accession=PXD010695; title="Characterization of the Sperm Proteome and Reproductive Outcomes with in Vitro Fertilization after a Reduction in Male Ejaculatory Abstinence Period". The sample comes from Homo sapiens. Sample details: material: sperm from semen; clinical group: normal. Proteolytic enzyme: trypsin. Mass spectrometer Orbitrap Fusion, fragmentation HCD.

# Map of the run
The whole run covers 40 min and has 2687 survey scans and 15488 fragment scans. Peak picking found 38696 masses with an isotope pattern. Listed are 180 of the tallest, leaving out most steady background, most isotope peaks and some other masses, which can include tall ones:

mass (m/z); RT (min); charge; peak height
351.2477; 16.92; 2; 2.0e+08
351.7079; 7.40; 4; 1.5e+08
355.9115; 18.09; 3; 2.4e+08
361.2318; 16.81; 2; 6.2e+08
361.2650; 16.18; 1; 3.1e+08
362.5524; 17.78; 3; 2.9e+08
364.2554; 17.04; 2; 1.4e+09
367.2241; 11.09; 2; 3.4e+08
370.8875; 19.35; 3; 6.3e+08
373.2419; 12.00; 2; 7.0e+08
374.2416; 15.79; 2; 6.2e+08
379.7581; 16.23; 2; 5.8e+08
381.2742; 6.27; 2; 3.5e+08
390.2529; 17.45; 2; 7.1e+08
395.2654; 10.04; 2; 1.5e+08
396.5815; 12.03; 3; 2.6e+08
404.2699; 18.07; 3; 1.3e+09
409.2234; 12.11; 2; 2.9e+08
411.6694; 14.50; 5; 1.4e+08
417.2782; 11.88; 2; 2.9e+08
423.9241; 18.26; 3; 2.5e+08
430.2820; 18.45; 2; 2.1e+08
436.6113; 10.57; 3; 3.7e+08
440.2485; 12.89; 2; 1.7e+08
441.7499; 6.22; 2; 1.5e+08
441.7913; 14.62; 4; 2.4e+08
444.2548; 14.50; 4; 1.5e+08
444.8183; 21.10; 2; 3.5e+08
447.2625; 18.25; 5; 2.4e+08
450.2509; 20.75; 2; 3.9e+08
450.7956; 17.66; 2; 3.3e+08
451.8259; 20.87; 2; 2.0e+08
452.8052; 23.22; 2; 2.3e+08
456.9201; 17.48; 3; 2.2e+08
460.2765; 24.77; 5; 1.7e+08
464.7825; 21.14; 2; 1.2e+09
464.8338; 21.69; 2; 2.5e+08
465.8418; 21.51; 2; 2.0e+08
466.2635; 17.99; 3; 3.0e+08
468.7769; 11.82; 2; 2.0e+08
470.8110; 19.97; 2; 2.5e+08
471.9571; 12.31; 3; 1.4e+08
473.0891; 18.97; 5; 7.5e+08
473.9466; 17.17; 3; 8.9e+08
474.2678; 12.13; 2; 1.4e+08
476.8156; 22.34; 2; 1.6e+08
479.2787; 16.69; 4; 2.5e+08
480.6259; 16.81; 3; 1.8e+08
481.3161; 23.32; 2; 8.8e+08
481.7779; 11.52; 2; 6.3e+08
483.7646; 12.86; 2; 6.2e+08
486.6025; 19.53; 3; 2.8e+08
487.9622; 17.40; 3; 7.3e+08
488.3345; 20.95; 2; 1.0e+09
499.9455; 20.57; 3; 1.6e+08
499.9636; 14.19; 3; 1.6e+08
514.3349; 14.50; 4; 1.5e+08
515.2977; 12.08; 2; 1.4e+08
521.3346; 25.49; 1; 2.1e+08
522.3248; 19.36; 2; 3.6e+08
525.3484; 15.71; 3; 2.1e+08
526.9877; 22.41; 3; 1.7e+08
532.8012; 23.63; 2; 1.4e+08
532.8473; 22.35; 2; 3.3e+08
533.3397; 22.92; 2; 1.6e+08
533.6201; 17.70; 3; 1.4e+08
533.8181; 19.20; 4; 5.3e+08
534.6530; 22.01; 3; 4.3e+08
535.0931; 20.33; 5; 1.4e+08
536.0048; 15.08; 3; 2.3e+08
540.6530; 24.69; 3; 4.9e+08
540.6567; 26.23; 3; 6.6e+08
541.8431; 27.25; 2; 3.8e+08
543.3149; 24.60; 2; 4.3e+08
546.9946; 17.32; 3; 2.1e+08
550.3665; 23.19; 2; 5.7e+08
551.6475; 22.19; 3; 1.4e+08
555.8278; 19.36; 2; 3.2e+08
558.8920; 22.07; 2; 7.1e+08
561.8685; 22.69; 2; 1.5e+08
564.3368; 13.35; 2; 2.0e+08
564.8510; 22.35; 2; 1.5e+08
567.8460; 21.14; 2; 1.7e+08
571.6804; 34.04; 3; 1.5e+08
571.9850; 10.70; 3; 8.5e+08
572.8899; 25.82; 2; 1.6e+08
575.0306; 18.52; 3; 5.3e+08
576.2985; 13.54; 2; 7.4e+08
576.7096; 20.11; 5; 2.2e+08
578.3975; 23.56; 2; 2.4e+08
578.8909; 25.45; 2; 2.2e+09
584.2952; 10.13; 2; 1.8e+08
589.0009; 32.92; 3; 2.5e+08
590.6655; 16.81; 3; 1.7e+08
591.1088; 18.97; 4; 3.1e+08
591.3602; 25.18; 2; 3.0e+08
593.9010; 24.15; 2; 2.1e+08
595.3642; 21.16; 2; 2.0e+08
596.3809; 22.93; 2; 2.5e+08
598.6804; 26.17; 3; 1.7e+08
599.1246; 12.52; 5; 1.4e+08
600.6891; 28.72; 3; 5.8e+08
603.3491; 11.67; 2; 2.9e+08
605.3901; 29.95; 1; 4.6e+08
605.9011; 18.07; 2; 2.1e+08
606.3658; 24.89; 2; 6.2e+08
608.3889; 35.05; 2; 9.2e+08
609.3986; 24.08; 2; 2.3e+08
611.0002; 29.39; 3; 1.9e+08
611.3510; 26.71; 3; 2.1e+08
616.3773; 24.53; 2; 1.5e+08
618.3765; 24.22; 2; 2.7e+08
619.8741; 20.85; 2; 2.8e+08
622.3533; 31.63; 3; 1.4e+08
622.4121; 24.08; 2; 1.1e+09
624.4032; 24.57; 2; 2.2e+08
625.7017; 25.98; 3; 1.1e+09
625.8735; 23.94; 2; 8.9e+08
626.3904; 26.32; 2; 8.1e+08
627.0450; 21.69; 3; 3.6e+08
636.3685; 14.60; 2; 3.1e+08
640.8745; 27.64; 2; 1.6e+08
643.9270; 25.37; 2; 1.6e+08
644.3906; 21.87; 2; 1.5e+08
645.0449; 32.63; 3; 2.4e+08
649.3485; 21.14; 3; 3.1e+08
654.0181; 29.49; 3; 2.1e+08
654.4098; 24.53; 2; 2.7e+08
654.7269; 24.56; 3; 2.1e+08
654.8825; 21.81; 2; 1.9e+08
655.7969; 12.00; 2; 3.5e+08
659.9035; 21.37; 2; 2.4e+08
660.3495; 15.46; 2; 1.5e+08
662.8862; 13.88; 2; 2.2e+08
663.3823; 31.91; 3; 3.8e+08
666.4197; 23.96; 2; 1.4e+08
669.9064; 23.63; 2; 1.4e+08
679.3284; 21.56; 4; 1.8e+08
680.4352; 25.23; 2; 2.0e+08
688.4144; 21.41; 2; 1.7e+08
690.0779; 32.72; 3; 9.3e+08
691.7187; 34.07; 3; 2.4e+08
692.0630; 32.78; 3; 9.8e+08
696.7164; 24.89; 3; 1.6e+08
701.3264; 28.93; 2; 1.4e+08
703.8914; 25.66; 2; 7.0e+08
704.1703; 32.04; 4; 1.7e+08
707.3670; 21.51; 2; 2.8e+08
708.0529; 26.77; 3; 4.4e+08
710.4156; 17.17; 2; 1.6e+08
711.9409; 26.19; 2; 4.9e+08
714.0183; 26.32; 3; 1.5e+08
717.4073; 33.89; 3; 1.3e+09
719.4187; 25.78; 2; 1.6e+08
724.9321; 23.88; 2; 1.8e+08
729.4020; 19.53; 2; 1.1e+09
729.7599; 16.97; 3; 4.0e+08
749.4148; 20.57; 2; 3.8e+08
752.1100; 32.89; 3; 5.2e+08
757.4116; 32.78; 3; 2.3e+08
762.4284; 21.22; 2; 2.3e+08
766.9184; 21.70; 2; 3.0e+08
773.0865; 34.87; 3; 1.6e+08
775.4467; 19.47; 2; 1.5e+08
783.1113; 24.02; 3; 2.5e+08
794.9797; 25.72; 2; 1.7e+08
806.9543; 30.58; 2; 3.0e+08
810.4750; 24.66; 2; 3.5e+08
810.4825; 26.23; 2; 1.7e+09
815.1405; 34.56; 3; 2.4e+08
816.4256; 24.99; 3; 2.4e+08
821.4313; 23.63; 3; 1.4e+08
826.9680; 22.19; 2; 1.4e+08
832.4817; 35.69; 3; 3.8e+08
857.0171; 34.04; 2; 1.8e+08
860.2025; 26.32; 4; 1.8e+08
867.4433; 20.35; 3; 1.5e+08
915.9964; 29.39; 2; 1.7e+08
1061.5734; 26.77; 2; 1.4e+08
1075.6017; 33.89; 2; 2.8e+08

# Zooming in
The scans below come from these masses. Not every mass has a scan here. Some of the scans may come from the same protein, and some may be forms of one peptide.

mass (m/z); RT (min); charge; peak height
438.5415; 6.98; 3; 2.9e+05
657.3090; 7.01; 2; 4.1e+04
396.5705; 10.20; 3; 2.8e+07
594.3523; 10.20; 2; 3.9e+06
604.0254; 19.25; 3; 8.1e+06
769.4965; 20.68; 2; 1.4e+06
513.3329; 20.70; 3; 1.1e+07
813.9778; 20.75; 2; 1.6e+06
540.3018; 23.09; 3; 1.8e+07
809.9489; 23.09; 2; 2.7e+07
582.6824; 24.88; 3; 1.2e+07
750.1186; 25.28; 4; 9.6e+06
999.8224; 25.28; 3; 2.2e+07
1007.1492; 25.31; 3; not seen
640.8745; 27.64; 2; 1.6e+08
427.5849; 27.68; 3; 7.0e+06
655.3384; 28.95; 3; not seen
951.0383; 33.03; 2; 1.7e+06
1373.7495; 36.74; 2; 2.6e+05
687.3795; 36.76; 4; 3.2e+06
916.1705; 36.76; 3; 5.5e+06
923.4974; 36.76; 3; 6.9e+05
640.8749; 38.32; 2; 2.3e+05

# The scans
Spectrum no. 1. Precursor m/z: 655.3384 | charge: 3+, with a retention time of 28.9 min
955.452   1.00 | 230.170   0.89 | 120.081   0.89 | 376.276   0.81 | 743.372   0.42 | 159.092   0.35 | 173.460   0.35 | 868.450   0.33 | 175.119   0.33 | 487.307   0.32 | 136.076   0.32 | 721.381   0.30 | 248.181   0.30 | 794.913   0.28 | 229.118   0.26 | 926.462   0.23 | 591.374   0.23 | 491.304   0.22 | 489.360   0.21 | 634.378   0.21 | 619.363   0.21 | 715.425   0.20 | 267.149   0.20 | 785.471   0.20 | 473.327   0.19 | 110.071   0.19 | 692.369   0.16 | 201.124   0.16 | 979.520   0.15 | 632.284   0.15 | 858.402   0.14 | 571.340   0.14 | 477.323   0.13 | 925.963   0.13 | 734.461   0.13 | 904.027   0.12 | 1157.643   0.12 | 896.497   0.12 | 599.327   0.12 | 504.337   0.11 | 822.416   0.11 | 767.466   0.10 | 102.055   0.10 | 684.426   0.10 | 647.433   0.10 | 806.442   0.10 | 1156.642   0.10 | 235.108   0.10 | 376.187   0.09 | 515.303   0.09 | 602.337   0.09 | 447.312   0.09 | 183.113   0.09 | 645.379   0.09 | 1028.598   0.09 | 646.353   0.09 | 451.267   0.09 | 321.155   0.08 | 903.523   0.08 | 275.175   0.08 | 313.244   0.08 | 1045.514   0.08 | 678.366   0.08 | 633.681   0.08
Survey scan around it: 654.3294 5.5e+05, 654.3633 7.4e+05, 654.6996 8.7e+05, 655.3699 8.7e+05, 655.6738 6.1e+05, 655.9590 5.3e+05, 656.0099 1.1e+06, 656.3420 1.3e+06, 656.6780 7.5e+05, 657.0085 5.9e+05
Peak identities:
175.119 → y1
451.267 → y3
743.372 → y5
858.402 → y6
955.452 → y7
721.381 → y9²⁺
794.913 → y10²⁺
868.450 → y11²⁺
925.963 → y12²⁺
229.118 → b2
376.187 → b3
201.124 → a2
634.378 → int FEK(tmt)
102.055 → imm E
120.081 → imm F
136.076 → imm Y
230.170 → whole tag
926.462 → y12²⁺ M+1
Sequence: LDFFEK(tmt)PDYEYLR
Confidence in the match: 0.99
Protein: Casein kinase I isoform gamma-1 (CSNK1G1, Q9HCP0)

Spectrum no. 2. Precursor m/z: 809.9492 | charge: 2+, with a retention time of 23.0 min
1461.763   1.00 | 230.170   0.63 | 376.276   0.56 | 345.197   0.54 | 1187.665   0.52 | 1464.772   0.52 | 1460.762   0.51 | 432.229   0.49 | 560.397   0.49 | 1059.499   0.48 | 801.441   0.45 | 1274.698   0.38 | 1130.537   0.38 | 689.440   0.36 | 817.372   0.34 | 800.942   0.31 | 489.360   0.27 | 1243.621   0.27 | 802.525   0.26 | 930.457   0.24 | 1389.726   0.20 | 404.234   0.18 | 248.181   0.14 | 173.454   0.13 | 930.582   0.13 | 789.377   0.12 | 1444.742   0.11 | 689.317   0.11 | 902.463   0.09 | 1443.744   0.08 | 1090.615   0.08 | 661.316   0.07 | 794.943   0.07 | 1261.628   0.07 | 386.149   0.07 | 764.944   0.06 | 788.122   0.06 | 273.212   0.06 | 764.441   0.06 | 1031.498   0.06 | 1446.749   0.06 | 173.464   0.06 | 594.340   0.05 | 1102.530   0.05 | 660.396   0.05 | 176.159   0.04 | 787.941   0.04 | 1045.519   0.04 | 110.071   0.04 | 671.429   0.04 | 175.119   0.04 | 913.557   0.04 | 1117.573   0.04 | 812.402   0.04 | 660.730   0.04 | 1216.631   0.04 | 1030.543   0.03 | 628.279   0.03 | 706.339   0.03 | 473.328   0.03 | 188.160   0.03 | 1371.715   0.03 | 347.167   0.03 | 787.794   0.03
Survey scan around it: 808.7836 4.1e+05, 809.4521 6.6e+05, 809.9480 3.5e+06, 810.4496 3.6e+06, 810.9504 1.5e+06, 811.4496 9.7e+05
Peak identities:
376.276 → y1
489.360 → y2
560.397 → y3
689.440 → y4
802.525 → y5
930.582 → y6
1090.615 → y7
1187.665 → y8
594.340 → y8²⁺
1274.698 → y9
345.197 → b1
432.229 → b2
689.317 → b4
817.372 → b5
930.457 → b6
1059.499 → b7
1130.537 → b8
1243.621 → b9
671.429 → y4-H2O
913.557 → y6-NH3
404.234 → a2
661.316 → a4
789.377 → a5
902.463 → a6
1031.498 → a7
800.942 → prec-H2O²⁺
801.441 → prec-NH3²⁺
386.149 → int PC(cam)Q
628.279 → int PC(cam)QLE
230.170 → whole tag
Sequence: (tmt)-DSPC(cam)QLEALK(tmt)
Confidence in the match: 0.99
Protein: Ribonuclease inhibitor (RNH1, P13489)

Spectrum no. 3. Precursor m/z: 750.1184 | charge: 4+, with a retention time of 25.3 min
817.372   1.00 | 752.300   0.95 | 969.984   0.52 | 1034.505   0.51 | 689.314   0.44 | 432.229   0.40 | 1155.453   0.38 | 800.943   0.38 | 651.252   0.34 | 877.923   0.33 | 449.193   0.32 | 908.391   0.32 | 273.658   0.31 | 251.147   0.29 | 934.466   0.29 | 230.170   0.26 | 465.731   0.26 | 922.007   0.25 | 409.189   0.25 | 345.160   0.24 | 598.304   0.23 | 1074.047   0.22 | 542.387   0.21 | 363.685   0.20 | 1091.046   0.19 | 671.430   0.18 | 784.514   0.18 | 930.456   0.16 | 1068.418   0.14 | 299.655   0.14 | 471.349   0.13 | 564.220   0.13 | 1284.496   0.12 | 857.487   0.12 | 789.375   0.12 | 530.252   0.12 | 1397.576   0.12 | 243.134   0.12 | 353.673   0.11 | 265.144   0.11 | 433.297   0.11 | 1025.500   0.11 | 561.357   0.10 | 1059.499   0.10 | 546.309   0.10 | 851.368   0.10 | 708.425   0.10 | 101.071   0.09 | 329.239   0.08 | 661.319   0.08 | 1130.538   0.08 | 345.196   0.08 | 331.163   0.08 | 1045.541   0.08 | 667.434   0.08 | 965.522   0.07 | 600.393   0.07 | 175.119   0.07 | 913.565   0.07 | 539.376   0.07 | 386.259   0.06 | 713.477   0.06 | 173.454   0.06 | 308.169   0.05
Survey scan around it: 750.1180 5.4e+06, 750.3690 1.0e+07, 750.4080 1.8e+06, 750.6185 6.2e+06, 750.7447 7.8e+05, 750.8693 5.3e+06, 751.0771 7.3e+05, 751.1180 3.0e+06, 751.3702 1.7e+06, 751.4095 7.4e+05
Compared with scan 2, this peptide measures about 1378.56 Da heavier. The peaks in common include that scan's b1, b2, b4, b5, b6, b7 and b8.
Peak identities:
175.119 → y1
449.193 → y3
564.220 → y4
651.252 → y5
752.300 → y6
851.368 → y7
908.391 → y8
1068.418 → y9
1155.453 → y10
1284.496 → y11
1397.576 → y12
877.923 → y13²⁺
934.466 → y14²⁺
969.984 → y15²⁺
1034.505 → y16²⁺
1091.046 → y17²⁺
345.196 → b1
432.229 → b2
689.314 → b4
817.372 → b5
930.456 → b6
1059.499 → b7
1130.538 → b8
800.943 → b10²⁺
857.487 → b11²⁺
922.007 → b12²⁺
965.522 → b13²⁺
1045.541 → b14²⁺
1074.047 → b15²⁺
1025.500 → y16-H2O²⁺
661.319 → a4
789.375 → a5
243.134 → int LE
471.349 → int LK(tmt)
542.387 → int ALK(tmt)
600.393 → int K(tmt)LE
671.430 → int EALK(tmt)
713.477 → int LK(tmt)LE
101.071 → imm Q
230.170 → whole tag
Sequence: (tmt)-DSPC(cam)QLEALK(tmt)LESC(cam)GVTSDNC(cam)R
Confidence in the match: 0.99
Protein: Ribonuclease inhibitor (RNH1, P13489)
Looks chimeric with: (tmt)-VPLQQNFQDNQFQGK(tmt) (3+), giving y2 433.297, b3 539.376, y3 561.357, b4 667.434, y4 708.425

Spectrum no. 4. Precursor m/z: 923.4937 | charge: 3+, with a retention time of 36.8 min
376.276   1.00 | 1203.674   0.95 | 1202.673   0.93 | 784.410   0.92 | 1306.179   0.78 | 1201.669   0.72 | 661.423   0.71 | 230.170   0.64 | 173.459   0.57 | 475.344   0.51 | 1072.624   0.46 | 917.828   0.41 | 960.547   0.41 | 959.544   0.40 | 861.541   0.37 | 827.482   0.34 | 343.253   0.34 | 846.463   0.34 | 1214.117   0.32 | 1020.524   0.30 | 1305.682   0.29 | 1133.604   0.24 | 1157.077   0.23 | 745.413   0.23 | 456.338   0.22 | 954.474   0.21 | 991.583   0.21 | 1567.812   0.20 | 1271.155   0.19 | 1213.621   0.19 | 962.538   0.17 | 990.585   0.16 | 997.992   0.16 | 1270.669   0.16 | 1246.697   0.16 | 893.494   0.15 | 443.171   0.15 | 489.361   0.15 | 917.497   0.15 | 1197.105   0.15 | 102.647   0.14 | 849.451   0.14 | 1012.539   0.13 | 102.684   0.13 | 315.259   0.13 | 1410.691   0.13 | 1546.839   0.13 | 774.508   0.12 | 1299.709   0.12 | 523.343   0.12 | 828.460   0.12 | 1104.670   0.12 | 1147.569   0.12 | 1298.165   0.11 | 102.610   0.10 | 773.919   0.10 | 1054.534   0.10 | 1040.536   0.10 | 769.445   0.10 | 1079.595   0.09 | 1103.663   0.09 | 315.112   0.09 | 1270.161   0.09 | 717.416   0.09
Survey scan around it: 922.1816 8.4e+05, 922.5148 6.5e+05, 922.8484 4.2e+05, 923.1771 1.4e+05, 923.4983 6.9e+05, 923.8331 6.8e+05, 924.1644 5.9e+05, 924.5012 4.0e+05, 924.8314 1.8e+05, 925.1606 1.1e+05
Peak identities: -
Sequence: no reliable match

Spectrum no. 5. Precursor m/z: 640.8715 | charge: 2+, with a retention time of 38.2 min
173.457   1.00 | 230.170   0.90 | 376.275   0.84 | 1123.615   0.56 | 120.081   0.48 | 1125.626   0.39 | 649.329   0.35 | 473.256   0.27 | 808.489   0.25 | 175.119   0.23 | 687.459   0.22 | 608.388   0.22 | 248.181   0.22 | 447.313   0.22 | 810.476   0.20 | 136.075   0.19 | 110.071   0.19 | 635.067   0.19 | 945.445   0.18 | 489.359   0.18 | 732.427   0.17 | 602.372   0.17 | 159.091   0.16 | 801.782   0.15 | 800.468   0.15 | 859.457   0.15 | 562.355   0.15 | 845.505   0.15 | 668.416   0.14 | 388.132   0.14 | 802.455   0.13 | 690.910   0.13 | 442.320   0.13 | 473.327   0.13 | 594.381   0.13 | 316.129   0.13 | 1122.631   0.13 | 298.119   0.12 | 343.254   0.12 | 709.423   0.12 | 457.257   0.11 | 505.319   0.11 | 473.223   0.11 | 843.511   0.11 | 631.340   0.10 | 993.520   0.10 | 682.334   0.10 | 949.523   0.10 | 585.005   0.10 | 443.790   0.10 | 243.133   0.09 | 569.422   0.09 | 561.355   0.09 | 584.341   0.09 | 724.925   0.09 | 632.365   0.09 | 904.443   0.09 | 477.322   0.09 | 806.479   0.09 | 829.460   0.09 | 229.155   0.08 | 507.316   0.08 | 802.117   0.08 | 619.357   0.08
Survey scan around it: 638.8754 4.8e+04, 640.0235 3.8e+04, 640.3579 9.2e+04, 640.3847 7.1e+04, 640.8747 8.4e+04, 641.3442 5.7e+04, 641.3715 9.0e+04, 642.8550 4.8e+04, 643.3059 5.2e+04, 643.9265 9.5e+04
Peak identities:
376.275 → y1
709.423 → y3
808.489 → y4
473.256 → b3
632.365 → prec-NH3²⁺
120.081 → imm F
159.091 → imm W
230.170 → whole tag
Sequence: (tmt)-GADVWFK(tmt)
Confidence in the match: 0.85
Not ruled out: something unlisted (0.15)
Protein: Protein S100-A8 (S100A8, P05109)

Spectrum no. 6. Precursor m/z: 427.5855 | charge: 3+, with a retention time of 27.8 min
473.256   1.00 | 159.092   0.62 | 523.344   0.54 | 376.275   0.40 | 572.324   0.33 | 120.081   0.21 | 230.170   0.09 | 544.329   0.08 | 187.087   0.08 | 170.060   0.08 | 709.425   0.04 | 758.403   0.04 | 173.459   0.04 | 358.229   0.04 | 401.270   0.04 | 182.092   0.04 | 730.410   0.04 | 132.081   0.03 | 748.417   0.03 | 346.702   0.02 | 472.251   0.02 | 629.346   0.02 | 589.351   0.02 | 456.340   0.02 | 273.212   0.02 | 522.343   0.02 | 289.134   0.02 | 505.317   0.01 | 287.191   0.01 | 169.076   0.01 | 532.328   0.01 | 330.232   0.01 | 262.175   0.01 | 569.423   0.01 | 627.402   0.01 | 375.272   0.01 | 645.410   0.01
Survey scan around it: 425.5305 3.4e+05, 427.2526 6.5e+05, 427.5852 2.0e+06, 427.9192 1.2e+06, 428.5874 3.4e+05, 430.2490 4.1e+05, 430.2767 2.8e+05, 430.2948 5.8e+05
The same neutral mass as scan 5, at another charge, but 10 min earlier. The peaks in common include that scan's b3, y1 and y3.
Peak identities:
376.275 → y1
523.344 → y2
262.175 → y2²⁺
709.425 → y3
287.191 → b1
358.229 → b2
473.256 → b3
572.324 → b4
758.403 → b5
346.702 → y3-NH3²⁺
330.232 → a2
544.329 → a4
730.410 → a5
120.081 → imm F
159.092 → imm W
230.170 → whole tag
Sequence: (tmt)-GADVWFK(tmt)
Confidence in the match: 0.99
Protein: Protein S100-A8 (S100A8, P05109)

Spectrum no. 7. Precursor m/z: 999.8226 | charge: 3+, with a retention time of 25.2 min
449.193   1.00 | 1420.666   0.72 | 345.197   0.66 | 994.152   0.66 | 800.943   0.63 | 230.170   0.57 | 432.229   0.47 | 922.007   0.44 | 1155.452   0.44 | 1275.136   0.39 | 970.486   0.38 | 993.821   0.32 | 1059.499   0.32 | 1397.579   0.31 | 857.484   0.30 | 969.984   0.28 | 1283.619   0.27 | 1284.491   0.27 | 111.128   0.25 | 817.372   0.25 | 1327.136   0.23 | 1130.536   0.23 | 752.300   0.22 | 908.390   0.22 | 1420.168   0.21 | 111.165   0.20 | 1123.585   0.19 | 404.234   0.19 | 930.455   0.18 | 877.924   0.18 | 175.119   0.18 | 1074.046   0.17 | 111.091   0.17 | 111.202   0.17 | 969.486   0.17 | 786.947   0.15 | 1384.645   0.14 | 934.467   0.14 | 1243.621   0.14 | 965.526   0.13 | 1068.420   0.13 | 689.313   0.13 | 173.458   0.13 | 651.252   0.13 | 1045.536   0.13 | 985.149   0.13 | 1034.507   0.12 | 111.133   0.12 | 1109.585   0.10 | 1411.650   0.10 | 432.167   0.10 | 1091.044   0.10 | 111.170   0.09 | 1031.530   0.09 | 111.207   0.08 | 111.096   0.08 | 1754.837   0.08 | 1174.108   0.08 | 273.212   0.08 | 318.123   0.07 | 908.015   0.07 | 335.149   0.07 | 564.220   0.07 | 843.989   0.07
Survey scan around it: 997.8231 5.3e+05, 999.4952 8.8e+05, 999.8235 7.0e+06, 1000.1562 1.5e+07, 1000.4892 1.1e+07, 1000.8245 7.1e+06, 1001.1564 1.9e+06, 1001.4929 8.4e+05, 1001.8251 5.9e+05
The same neutral mass as scan 3, in a different charge state and at about the same time. The peaks in common include that scan's y10, y11, y12, y13²⁺, y14²⁺, y15²⁺, y16²⁺ and y17²⁺.
Peak identities:
175.119 → y1
335.149 → y2
449.193 → y3
564.220 → y4
651.252 → y5
752.300 → y6
908.390 → y8
1068.420 → y9
1155.452 → y10
1284.491 → y11
1397.579 → y12
1754.837 → y13
877.924 → y13²⁺
934.467 → y14²⁺
969.984 → y15²⁺
1034.507 → y16²⁺
1091.044 → y17²⁺
1283.619 → y20²⁺
1327.136 → y21²⁺
345.197 → b1
432.229 → b2
689.313 → b4
817.372 → b5
930.455 → b6
1059.499 → b7
1130.536 → b8
1243.621 → b9
800.943 → b10²⁺
857.484 → b11²⁺
922.007 → b12²⁺
965.526 → b13²⁺
1045.536 → b14²⁺
1074.046 → b15²⁺
1123.585 → b16²⁺
1174.108 → b17²⁺
1275.136 → b19²⁺
318.123 → y2-NH3
432.167 → y3-NH3
404.234 → a2
993.821 → prec-H2O³⁺
994.152 → prec-NH3³⁺
230.170 → whole tag
970.486 → y15²⁺ M+1
Sequence: (tmt)-DSPC(cam)QLEALK(tmt)LESC(cam)GVTSDNC(cam)R
Confidence in the match: 0.99
Protein: Ribonuclease inhibitor (RNH1, P13489)

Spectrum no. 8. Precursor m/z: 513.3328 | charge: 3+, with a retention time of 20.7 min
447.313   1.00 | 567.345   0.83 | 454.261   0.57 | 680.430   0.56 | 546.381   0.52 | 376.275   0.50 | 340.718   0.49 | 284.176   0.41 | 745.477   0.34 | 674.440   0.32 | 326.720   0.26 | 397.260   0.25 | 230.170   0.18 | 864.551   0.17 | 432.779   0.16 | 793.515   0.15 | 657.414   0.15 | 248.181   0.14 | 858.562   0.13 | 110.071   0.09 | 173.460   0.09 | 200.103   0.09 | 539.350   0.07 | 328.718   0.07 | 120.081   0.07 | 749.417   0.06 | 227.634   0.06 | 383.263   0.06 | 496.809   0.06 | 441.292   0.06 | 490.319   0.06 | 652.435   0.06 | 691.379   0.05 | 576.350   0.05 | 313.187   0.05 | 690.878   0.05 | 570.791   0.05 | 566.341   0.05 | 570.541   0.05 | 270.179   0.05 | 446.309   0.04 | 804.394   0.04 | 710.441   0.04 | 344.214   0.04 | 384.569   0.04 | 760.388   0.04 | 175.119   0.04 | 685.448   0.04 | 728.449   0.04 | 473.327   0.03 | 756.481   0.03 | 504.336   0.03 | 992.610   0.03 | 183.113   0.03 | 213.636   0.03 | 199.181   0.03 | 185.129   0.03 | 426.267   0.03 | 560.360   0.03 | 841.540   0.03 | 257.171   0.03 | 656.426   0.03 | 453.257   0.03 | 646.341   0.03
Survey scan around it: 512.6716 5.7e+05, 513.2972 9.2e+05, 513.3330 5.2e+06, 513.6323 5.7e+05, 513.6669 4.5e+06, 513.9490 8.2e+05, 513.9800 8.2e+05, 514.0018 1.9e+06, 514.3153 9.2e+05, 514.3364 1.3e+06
Peak identities:
376.275 → y1
447.313 → y2
546.381 → y3
674.440 → y4
745.477 → y5
858.562 → y6
454.261 → b2
227.634 → b2²⁺
567.345 → b3
284.176 → b3²⁺
680.430 → b4
340.718 → b4²⁺
793.515 → b5
397.260 → b5²⁺
864.551 → b6
432.779 → b6²⁺
992.610 → b7
496.809 → b7²⁺
656.426 → y4-H2O
657.414 → y4-NH3
728.449 → y5-NH3
841.540 → y6-NH3
426.267 → a2
539.350 → a3
652.435 → a4
185.129 → int IA
200.103 → int AQ
313.187 → int IAQ
110.071 → imm H
230.170 → whole tag
Sequence: (tmt)-SHLIIAQVAK(tmt)
Confidence in the match: 0.99
Protein: Biotinidase (BTD, P43251)

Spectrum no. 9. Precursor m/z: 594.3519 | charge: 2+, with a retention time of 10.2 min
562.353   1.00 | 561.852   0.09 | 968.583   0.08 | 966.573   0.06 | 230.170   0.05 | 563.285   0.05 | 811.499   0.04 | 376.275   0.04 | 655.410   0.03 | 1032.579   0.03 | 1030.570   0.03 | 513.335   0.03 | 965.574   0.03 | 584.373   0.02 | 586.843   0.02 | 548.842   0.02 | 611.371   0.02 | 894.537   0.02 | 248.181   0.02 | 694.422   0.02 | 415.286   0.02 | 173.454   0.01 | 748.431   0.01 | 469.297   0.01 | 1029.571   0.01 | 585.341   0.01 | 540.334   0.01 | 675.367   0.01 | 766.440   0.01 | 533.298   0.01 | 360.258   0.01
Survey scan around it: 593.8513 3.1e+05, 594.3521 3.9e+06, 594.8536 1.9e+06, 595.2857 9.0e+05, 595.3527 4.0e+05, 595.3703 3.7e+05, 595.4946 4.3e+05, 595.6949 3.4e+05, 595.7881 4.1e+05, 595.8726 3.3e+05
Peak identities:
376.275 → y1
513.335 → y2
584.373 → y3
655.410 → y4
811.499 → y6
533.298 → b3
675.367 → b5
469.297 → b3-CH4SO
540.334 → b4-CH4SO
611.371 → b5-CH4SO
748.431 → b6-CH4SO
562.353 → prec-CH4SO²⁺
585.341 → prec-H2O²⁺
230.170 → whole tag
Sequence: (tmt)-M(ox)GVAAHK(tmt)
Confidence in the match: 0.90
Protein: Protein S100-A8 (S100A8, P05109)

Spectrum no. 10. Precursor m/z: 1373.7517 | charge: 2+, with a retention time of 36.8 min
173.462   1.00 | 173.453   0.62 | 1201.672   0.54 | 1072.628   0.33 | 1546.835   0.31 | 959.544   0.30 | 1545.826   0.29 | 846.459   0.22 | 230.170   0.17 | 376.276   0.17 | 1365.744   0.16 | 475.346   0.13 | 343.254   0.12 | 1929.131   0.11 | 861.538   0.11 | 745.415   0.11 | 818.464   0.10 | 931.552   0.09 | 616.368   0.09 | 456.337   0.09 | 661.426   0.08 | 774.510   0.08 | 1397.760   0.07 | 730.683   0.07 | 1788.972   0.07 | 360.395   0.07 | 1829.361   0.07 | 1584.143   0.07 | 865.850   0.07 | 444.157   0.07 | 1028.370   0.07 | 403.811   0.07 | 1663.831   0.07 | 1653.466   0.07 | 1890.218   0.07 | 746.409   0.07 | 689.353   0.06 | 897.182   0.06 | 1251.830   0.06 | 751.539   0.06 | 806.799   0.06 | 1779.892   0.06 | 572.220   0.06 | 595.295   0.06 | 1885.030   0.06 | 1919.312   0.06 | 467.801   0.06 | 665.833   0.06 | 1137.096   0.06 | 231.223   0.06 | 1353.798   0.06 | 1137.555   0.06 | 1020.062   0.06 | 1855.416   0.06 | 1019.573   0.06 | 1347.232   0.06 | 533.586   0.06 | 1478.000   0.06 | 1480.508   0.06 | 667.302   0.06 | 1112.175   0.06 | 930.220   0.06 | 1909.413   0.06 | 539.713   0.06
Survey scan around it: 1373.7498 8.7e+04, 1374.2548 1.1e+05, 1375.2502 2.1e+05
Peak identities:
376.276 → y1
475.346 → y2
661.426 → y3
774.510 → y4
861.538 → y5
1545.826 → y11
343.254 → b1
456.337 → b2
616.368 → b3
745.415 → b4
846.459 → b5
959.544 → b6
1072.628 → b7
1201.672 → b8
818.464 → a5
931.552 → a6
444.157 → int EPGC(cam)
230.170 → whole tag
1546.835 → y11 M+1
Sequence: (tmt)-LLC(cam)ETLLEPGC(cam)QLESLWVK(tmt)
Confidence in the match: 0.99
Protein: Ribonuclease inhibitor (RNH1, P13489)

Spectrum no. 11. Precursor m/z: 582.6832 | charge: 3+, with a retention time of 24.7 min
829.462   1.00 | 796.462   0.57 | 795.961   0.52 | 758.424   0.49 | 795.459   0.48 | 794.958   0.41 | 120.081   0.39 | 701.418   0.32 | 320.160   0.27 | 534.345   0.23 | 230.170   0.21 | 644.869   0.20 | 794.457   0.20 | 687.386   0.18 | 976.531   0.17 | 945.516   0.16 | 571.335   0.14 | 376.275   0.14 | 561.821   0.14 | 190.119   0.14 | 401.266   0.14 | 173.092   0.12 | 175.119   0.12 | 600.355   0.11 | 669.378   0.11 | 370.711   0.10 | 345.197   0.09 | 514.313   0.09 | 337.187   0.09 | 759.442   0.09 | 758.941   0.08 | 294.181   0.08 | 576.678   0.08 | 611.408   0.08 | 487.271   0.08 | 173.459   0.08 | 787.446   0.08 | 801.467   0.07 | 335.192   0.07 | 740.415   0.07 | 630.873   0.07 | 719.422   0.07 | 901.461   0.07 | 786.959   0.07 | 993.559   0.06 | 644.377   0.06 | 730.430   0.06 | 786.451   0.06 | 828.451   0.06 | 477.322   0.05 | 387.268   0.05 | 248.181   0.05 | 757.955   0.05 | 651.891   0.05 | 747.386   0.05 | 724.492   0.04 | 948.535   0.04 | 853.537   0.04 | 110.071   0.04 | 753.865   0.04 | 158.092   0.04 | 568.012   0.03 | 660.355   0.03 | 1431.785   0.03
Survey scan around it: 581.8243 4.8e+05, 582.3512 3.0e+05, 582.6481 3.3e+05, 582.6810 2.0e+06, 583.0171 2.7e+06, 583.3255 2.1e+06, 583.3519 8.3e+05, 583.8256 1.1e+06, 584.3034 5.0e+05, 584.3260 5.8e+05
Peak identities:
175.119 → y1
719.422 → y6
945.516 → y8
651.891 → y9²⁺
345.197 → b1
401.266 → b3²⁺
514.313 → b5²⁺
571.335 → b6²⁺
644.869 → b7²⁺
701.418 → b8²⁺
757.955 → b9²⁺
158.092 → y1-NH3
576.678 → prec-H2O³⁺
120.081 → imm F
230.170 → whole tag
Sequence: (tmt)-DVK(tmt)PENFLIGR
Confidence in the match: 0.99
Protein: Casein kinase I isoform gamma-1 (CSNK1G1, Q9HCP0) (or a close relative)

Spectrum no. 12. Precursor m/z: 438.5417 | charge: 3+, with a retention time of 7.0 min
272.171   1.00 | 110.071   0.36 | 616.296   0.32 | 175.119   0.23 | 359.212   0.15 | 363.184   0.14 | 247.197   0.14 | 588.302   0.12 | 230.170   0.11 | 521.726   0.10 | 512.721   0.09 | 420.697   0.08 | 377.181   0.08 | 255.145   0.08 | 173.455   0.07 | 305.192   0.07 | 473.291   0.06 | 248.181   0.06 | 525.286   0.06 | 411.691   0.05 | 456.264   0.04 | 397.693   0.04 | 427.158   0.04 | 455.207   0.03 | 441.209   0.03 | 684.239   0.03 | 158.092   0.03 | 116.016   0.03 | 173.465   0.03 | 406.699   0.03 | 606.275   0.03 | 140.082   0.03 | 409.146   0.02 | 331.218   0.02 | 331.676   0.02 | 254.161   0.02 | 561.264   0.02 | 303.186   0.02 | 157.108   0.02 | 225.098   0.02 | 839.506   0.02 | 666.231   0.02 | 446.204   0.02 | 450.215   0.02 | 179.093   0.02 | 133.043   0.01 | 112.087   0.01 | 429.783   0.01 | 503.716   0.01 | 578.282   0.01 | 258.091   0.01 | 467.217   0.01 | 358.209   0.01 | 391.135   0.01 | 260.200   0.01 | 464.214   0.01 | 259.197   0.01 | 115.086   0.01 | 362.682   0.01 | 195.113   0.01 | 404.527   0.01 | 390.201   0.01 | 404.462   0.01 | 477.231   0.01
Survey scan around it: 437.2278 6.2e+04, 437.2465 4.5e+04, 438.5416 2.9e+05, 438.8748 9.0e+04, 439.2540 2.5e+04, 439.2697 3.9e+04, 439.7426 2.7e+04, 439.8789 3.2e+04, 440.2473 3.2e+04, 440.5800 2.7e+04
Peak identities:
175.119 → y1
272.171 → y2
561.264 → y5
359.212 → b1
456.264 → b2
616.296 → b3
377.181 → b4²⁺
420.697 → b5²⁺
464.214 → b6²⁺
521.726 → b7²⁺
157.108 → y1-H2O
158.092 → y1-NH3
254.161 → y2-H2O
255.145 → y2-NH3
411.691 → b5-H2O²⁺
455.207 → b6-H2O²⁺
512.721 → b7-H2O²⁺
331.218 → a1
588.302 → a3
225.098 → int HS
258.091 → int PC(cam)
427.158 → int HSSD
684.239 → int PC(cam)HSSD
110.071 → imm H
112.087 → imm R-NH3
133.043 → imm C(cam)
230.170 → whole tag
Sequence: (tmt)-EPC(cam)HSSDPR
Confidence in the match: 0.99
Protein: Biotinidase (BTD, P43251)

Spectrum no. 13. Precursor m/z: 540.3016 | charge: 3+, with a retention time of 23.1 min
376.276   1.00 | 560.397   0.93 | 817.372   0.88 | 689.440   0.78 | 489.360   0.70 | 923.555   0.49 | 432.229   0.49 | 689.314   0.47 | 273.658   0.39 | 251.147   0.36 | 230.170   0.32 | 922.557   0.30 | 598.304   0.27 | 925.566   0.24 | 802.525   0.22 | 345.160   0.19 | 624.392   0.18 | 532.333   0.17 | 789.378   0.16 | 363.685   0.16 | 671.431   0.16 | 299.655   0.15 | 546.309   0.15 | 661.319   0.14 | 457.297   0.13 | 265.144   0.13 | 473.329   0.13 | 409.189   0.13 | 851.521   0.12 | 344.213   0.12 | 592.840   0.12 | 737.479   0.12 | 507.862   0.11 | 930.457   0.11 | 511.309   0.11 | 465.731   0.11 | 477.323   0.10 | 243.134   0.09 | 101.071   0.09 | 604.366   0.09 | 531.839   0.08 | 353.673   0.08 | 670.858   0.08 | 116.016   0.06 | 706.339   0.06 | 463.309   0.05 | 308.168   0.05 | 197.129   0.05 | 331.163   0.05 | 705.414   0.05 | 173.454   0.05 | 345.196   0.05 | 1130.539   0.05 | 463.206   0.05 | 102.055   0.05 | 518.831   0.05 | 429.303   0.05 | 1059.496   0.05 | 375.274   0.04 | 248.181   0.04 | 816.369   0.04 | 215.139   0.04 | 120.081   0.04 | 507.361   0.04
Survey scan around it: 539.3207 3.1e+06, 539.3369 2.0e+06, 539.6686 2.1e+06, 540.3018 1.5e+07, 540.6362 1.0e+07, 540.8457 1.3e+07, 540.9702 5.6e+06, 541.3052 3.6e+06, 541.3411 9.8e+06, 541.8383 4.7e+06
The same neutral mass as scan 2, at another charge and at about the same time. The peaks in common include scan 2's b6, b7, b8, y1, y2, y3, y4 and y5.
Peak identities:
376.276 → y1
489.360 → y2
560.397 → y3
689.440 → y4
802.525 → y5
345.196 → b1
432.229 → b2
689.314 → b4
817.372 → b5
930.457 → b6
1059.496 → b7
1130.539 → b8
671.431 → y4-H2O
661.319 → a4
789.378 → a5
215.139 → int LE-CO
243.134 → int LE
101.071 → imm Q
102.055 → imm E
230.170 → whole tag
Sequence: (tmt)-DSPC(cam)QLEALK(tmt)
Confidence in the match: 0.99
Protein: Ribonuclease inhibitor (RNH1, P13489)

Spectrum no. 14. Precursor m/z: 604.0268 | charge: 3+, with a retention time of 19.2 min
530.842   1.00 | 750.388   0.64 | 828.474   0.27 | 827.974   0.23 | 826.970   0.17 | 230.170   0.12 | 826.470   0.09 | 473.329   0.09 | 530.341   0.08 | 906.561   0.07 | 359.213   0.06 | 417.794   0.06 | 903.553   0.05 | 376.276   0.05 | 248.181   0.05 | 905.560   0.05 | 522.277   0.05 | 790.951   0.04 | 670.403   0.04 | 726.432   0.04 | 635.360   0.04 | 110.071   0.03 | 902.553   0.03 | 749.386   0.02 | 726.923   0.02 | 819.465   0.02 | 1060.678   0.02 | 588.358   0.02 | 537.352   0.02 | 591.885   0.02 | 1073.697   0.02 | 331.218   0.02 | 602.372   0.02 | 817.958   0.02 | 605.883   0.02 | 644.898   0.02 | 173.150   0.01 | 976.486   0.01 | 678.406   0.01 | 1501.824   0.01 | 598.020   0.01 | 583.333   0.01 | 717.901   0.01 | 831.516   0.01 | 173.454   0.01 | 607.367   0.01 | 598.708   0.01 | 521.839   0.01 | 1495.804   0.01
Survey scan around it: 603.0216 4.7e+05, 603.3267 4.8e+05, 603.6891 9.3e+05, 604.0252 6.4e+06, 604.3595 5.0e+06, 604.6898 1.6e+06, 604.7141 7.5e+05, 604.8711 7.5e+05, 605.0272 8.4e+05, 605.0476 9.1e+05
Peak identities:
376.276 → y1
417.794 → y3²⁺
1060.678 → y5
530.842 → y5²⁺
588.358 → y6²⁺
644.898 → y7²⁺
726.432 → y8²⁺
359.213 → b1
522.277 → b2
635.360 → b3
750.388 → b4
976.486 → b6
717.901 → b8²⁺
521.839 → y5-H2O²⁺
331.218 → a1
607.367 → a3
598.020 → prec-H2O³⁺
230.170 → whole tag
Sequence: (tmt)-EYIDPETK(tmt)K(tmt)
Confidence in the match: 0.99
Protein: Casein kinase I isoform gamma-1 (CSNK1G1, Q9HCP0) (or a close relative)

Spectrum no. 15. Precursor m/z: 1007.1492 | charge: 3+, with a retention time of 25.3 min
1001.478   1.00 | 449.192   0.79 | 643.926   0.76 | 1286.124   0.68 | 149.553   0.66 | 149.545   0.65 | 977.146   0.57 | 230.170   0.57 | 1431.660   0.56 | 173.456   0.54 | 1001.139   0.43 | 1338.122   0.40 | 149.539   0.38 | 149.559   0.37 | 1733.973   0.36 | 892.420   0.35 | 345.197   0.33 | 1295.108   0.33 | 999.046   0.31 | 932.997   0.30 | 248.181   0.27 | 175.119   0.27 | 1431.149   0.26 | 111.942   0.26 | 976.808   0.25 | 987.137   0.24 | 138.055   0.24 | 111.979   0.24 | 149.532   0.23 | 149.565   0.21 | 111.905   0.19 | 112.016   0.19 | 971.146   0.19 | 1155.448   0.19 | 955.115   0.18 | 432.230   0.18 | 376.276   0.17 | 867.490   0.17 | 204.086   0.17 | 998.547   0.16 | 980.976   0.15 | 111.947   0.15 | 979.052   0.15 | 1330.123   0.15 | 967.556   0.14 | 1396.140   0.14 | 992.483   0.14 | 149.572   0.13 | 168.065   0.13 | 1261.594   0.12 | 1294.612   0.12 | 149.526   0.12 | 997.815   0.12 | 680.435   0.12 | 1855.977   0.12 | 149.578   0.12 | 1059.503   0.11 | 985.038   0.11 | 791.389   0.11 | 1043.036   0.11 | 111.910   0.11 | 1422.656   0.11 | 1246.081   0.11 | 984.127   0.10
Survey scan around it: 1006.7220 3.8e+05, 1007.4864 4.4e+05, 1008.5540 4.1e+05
Peak identities:
175.119 → y1
449.192 → y3
1155.448 → y10
980.976 → y15²⁺
1246.081 → y19²⁺
1294.612 → y20²⁺
1338.122 → y21²⁺
892.420 → y21³⁺
345.197 → b1
432.230 → b2
1059.503 → b7
932.997 → b12²⁺
1286.124 → b19²⁺
1001.139 → prec-H2O³⁺
1001.478 → prec-NH3³⁺
230.170 → whole tag
1295.108 → y20²⁺ M+1
Sequence: (tmt)-DSPC(cam)QLEALK(tmt)LESC(cam)GVTSDNC(cam)R with a sodium ion in place of a proton (+21.982 Da); the site is not settled
Confidence in the match: 0.40
Not ruled out: something unlisted (0.60)
Protein: Ribonuclease inhibitor (RNH1, P13489), if the peptide is right

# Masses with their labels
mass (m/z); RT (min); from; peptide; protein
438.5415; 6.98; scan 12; (tmt)-EPC(cam)HSSDPR; BTD
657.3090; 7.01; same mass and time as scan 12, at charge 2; (tmt)-EPC(cam)HSSDPR; BTD
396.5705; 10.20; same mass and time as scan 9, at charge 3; (tmt)-M(ox)GVAAHK(tmt); S100A8
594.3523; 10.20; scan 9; (tmt)-M(ox)GVAAHK(tmt); S100A8
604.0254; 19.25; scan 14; (tmt)-EYIDPETK(tmt)K(tmt); CSNK1G1 (or a close relative)
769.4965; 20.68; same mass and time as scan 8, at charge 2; (tmt)-SHLIIAQVAK(tmt); BTD
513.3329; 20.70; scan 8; (tmt)-SHLIIAQVAK(tmt); BTD
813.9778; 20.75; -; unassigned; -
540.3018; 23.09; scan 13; (tmt)-DSPC(cam)QLEALK(tmt); RNH1
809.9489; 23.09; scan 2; (tmt)-DSPC(cam)QLEALK(tmt); RNH1
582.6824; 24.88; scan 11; (tmt)-DVK(tmt)PENFLIGR; CSNK1G1 (or a close relative)
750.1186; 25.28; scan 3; (tmt)-DSPC(cam)QLEALK(tmt)LESC(cam)GVTSDNC(cam)R; RNH1
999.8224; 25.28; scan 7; (tmt)-DSPC(cam)QLEALK(tmt)LESC(cam)GVTSDNC(cam)R; RNH1
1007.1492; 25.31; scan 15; (tmt)-DSPC(cam)QLEALK(tmt)LESC(cam)GVTSDNC(cam)R with a sodium ion in place of a proton (+21.982 Da); the site is not settled (only a guess); RNH1, if the peptide is right
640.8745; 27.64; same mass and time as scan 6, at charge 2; (tmt)-GADVWFK(tmt); S100A8
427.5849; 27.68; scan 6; (tmt)-GADVWFK(tmt); S100A8
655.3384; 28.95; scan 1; LDFFEK(tmt)PDYEYLR; CSNK1G1
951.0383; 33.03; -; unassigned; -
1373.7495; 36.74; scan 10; (tmt)-LLC(cam)ETLLEPGC(cam)QLESLWVK(tmt); RNH1
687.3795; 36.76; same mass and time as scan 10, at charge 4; (tmt)-LLC(cam)ETLLEPGC(cam)QLESLWVK(tmt); RNH1
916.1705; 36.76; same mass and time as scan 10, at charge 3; (tmt)-LLC(cam)ETLLEPGC(cam)QLESLWVK(tmt); RNH1
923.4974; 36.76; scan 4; unassigned; -
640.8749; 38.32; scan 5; (tmt)-GADVWFK(tmt); S100A8

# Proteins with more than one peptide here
- Scans 1, 11 and 14: 3 peptides of Casein kinase I isoform gamma-1 (CSNK1G1, Q9HCP0). These scans cover residues 164-174, 193-201 and 296-308 of its 422 residues. 2 of the peptides could also come from a close relative.
- Scans 2, 3, 7, 10 and 13: 3 peptides of Ribonuclease inhibitor (RNH1, P13489). These scans cover residues 196-217 and 303-321 of its 461 residues. Scan 15 may belong here too.
- Scans 5, 6 and 9: 2 peptides of Protein S100-A8 (S100A8, P05109). These scans cover residues 50-56 and 78-84 of its 93 residues.
- Scans 8 and 12: 2 peptides of Biotinidase (BTD, P43251). These scans cover residues 177-185 and 330-339 of its 543 residues.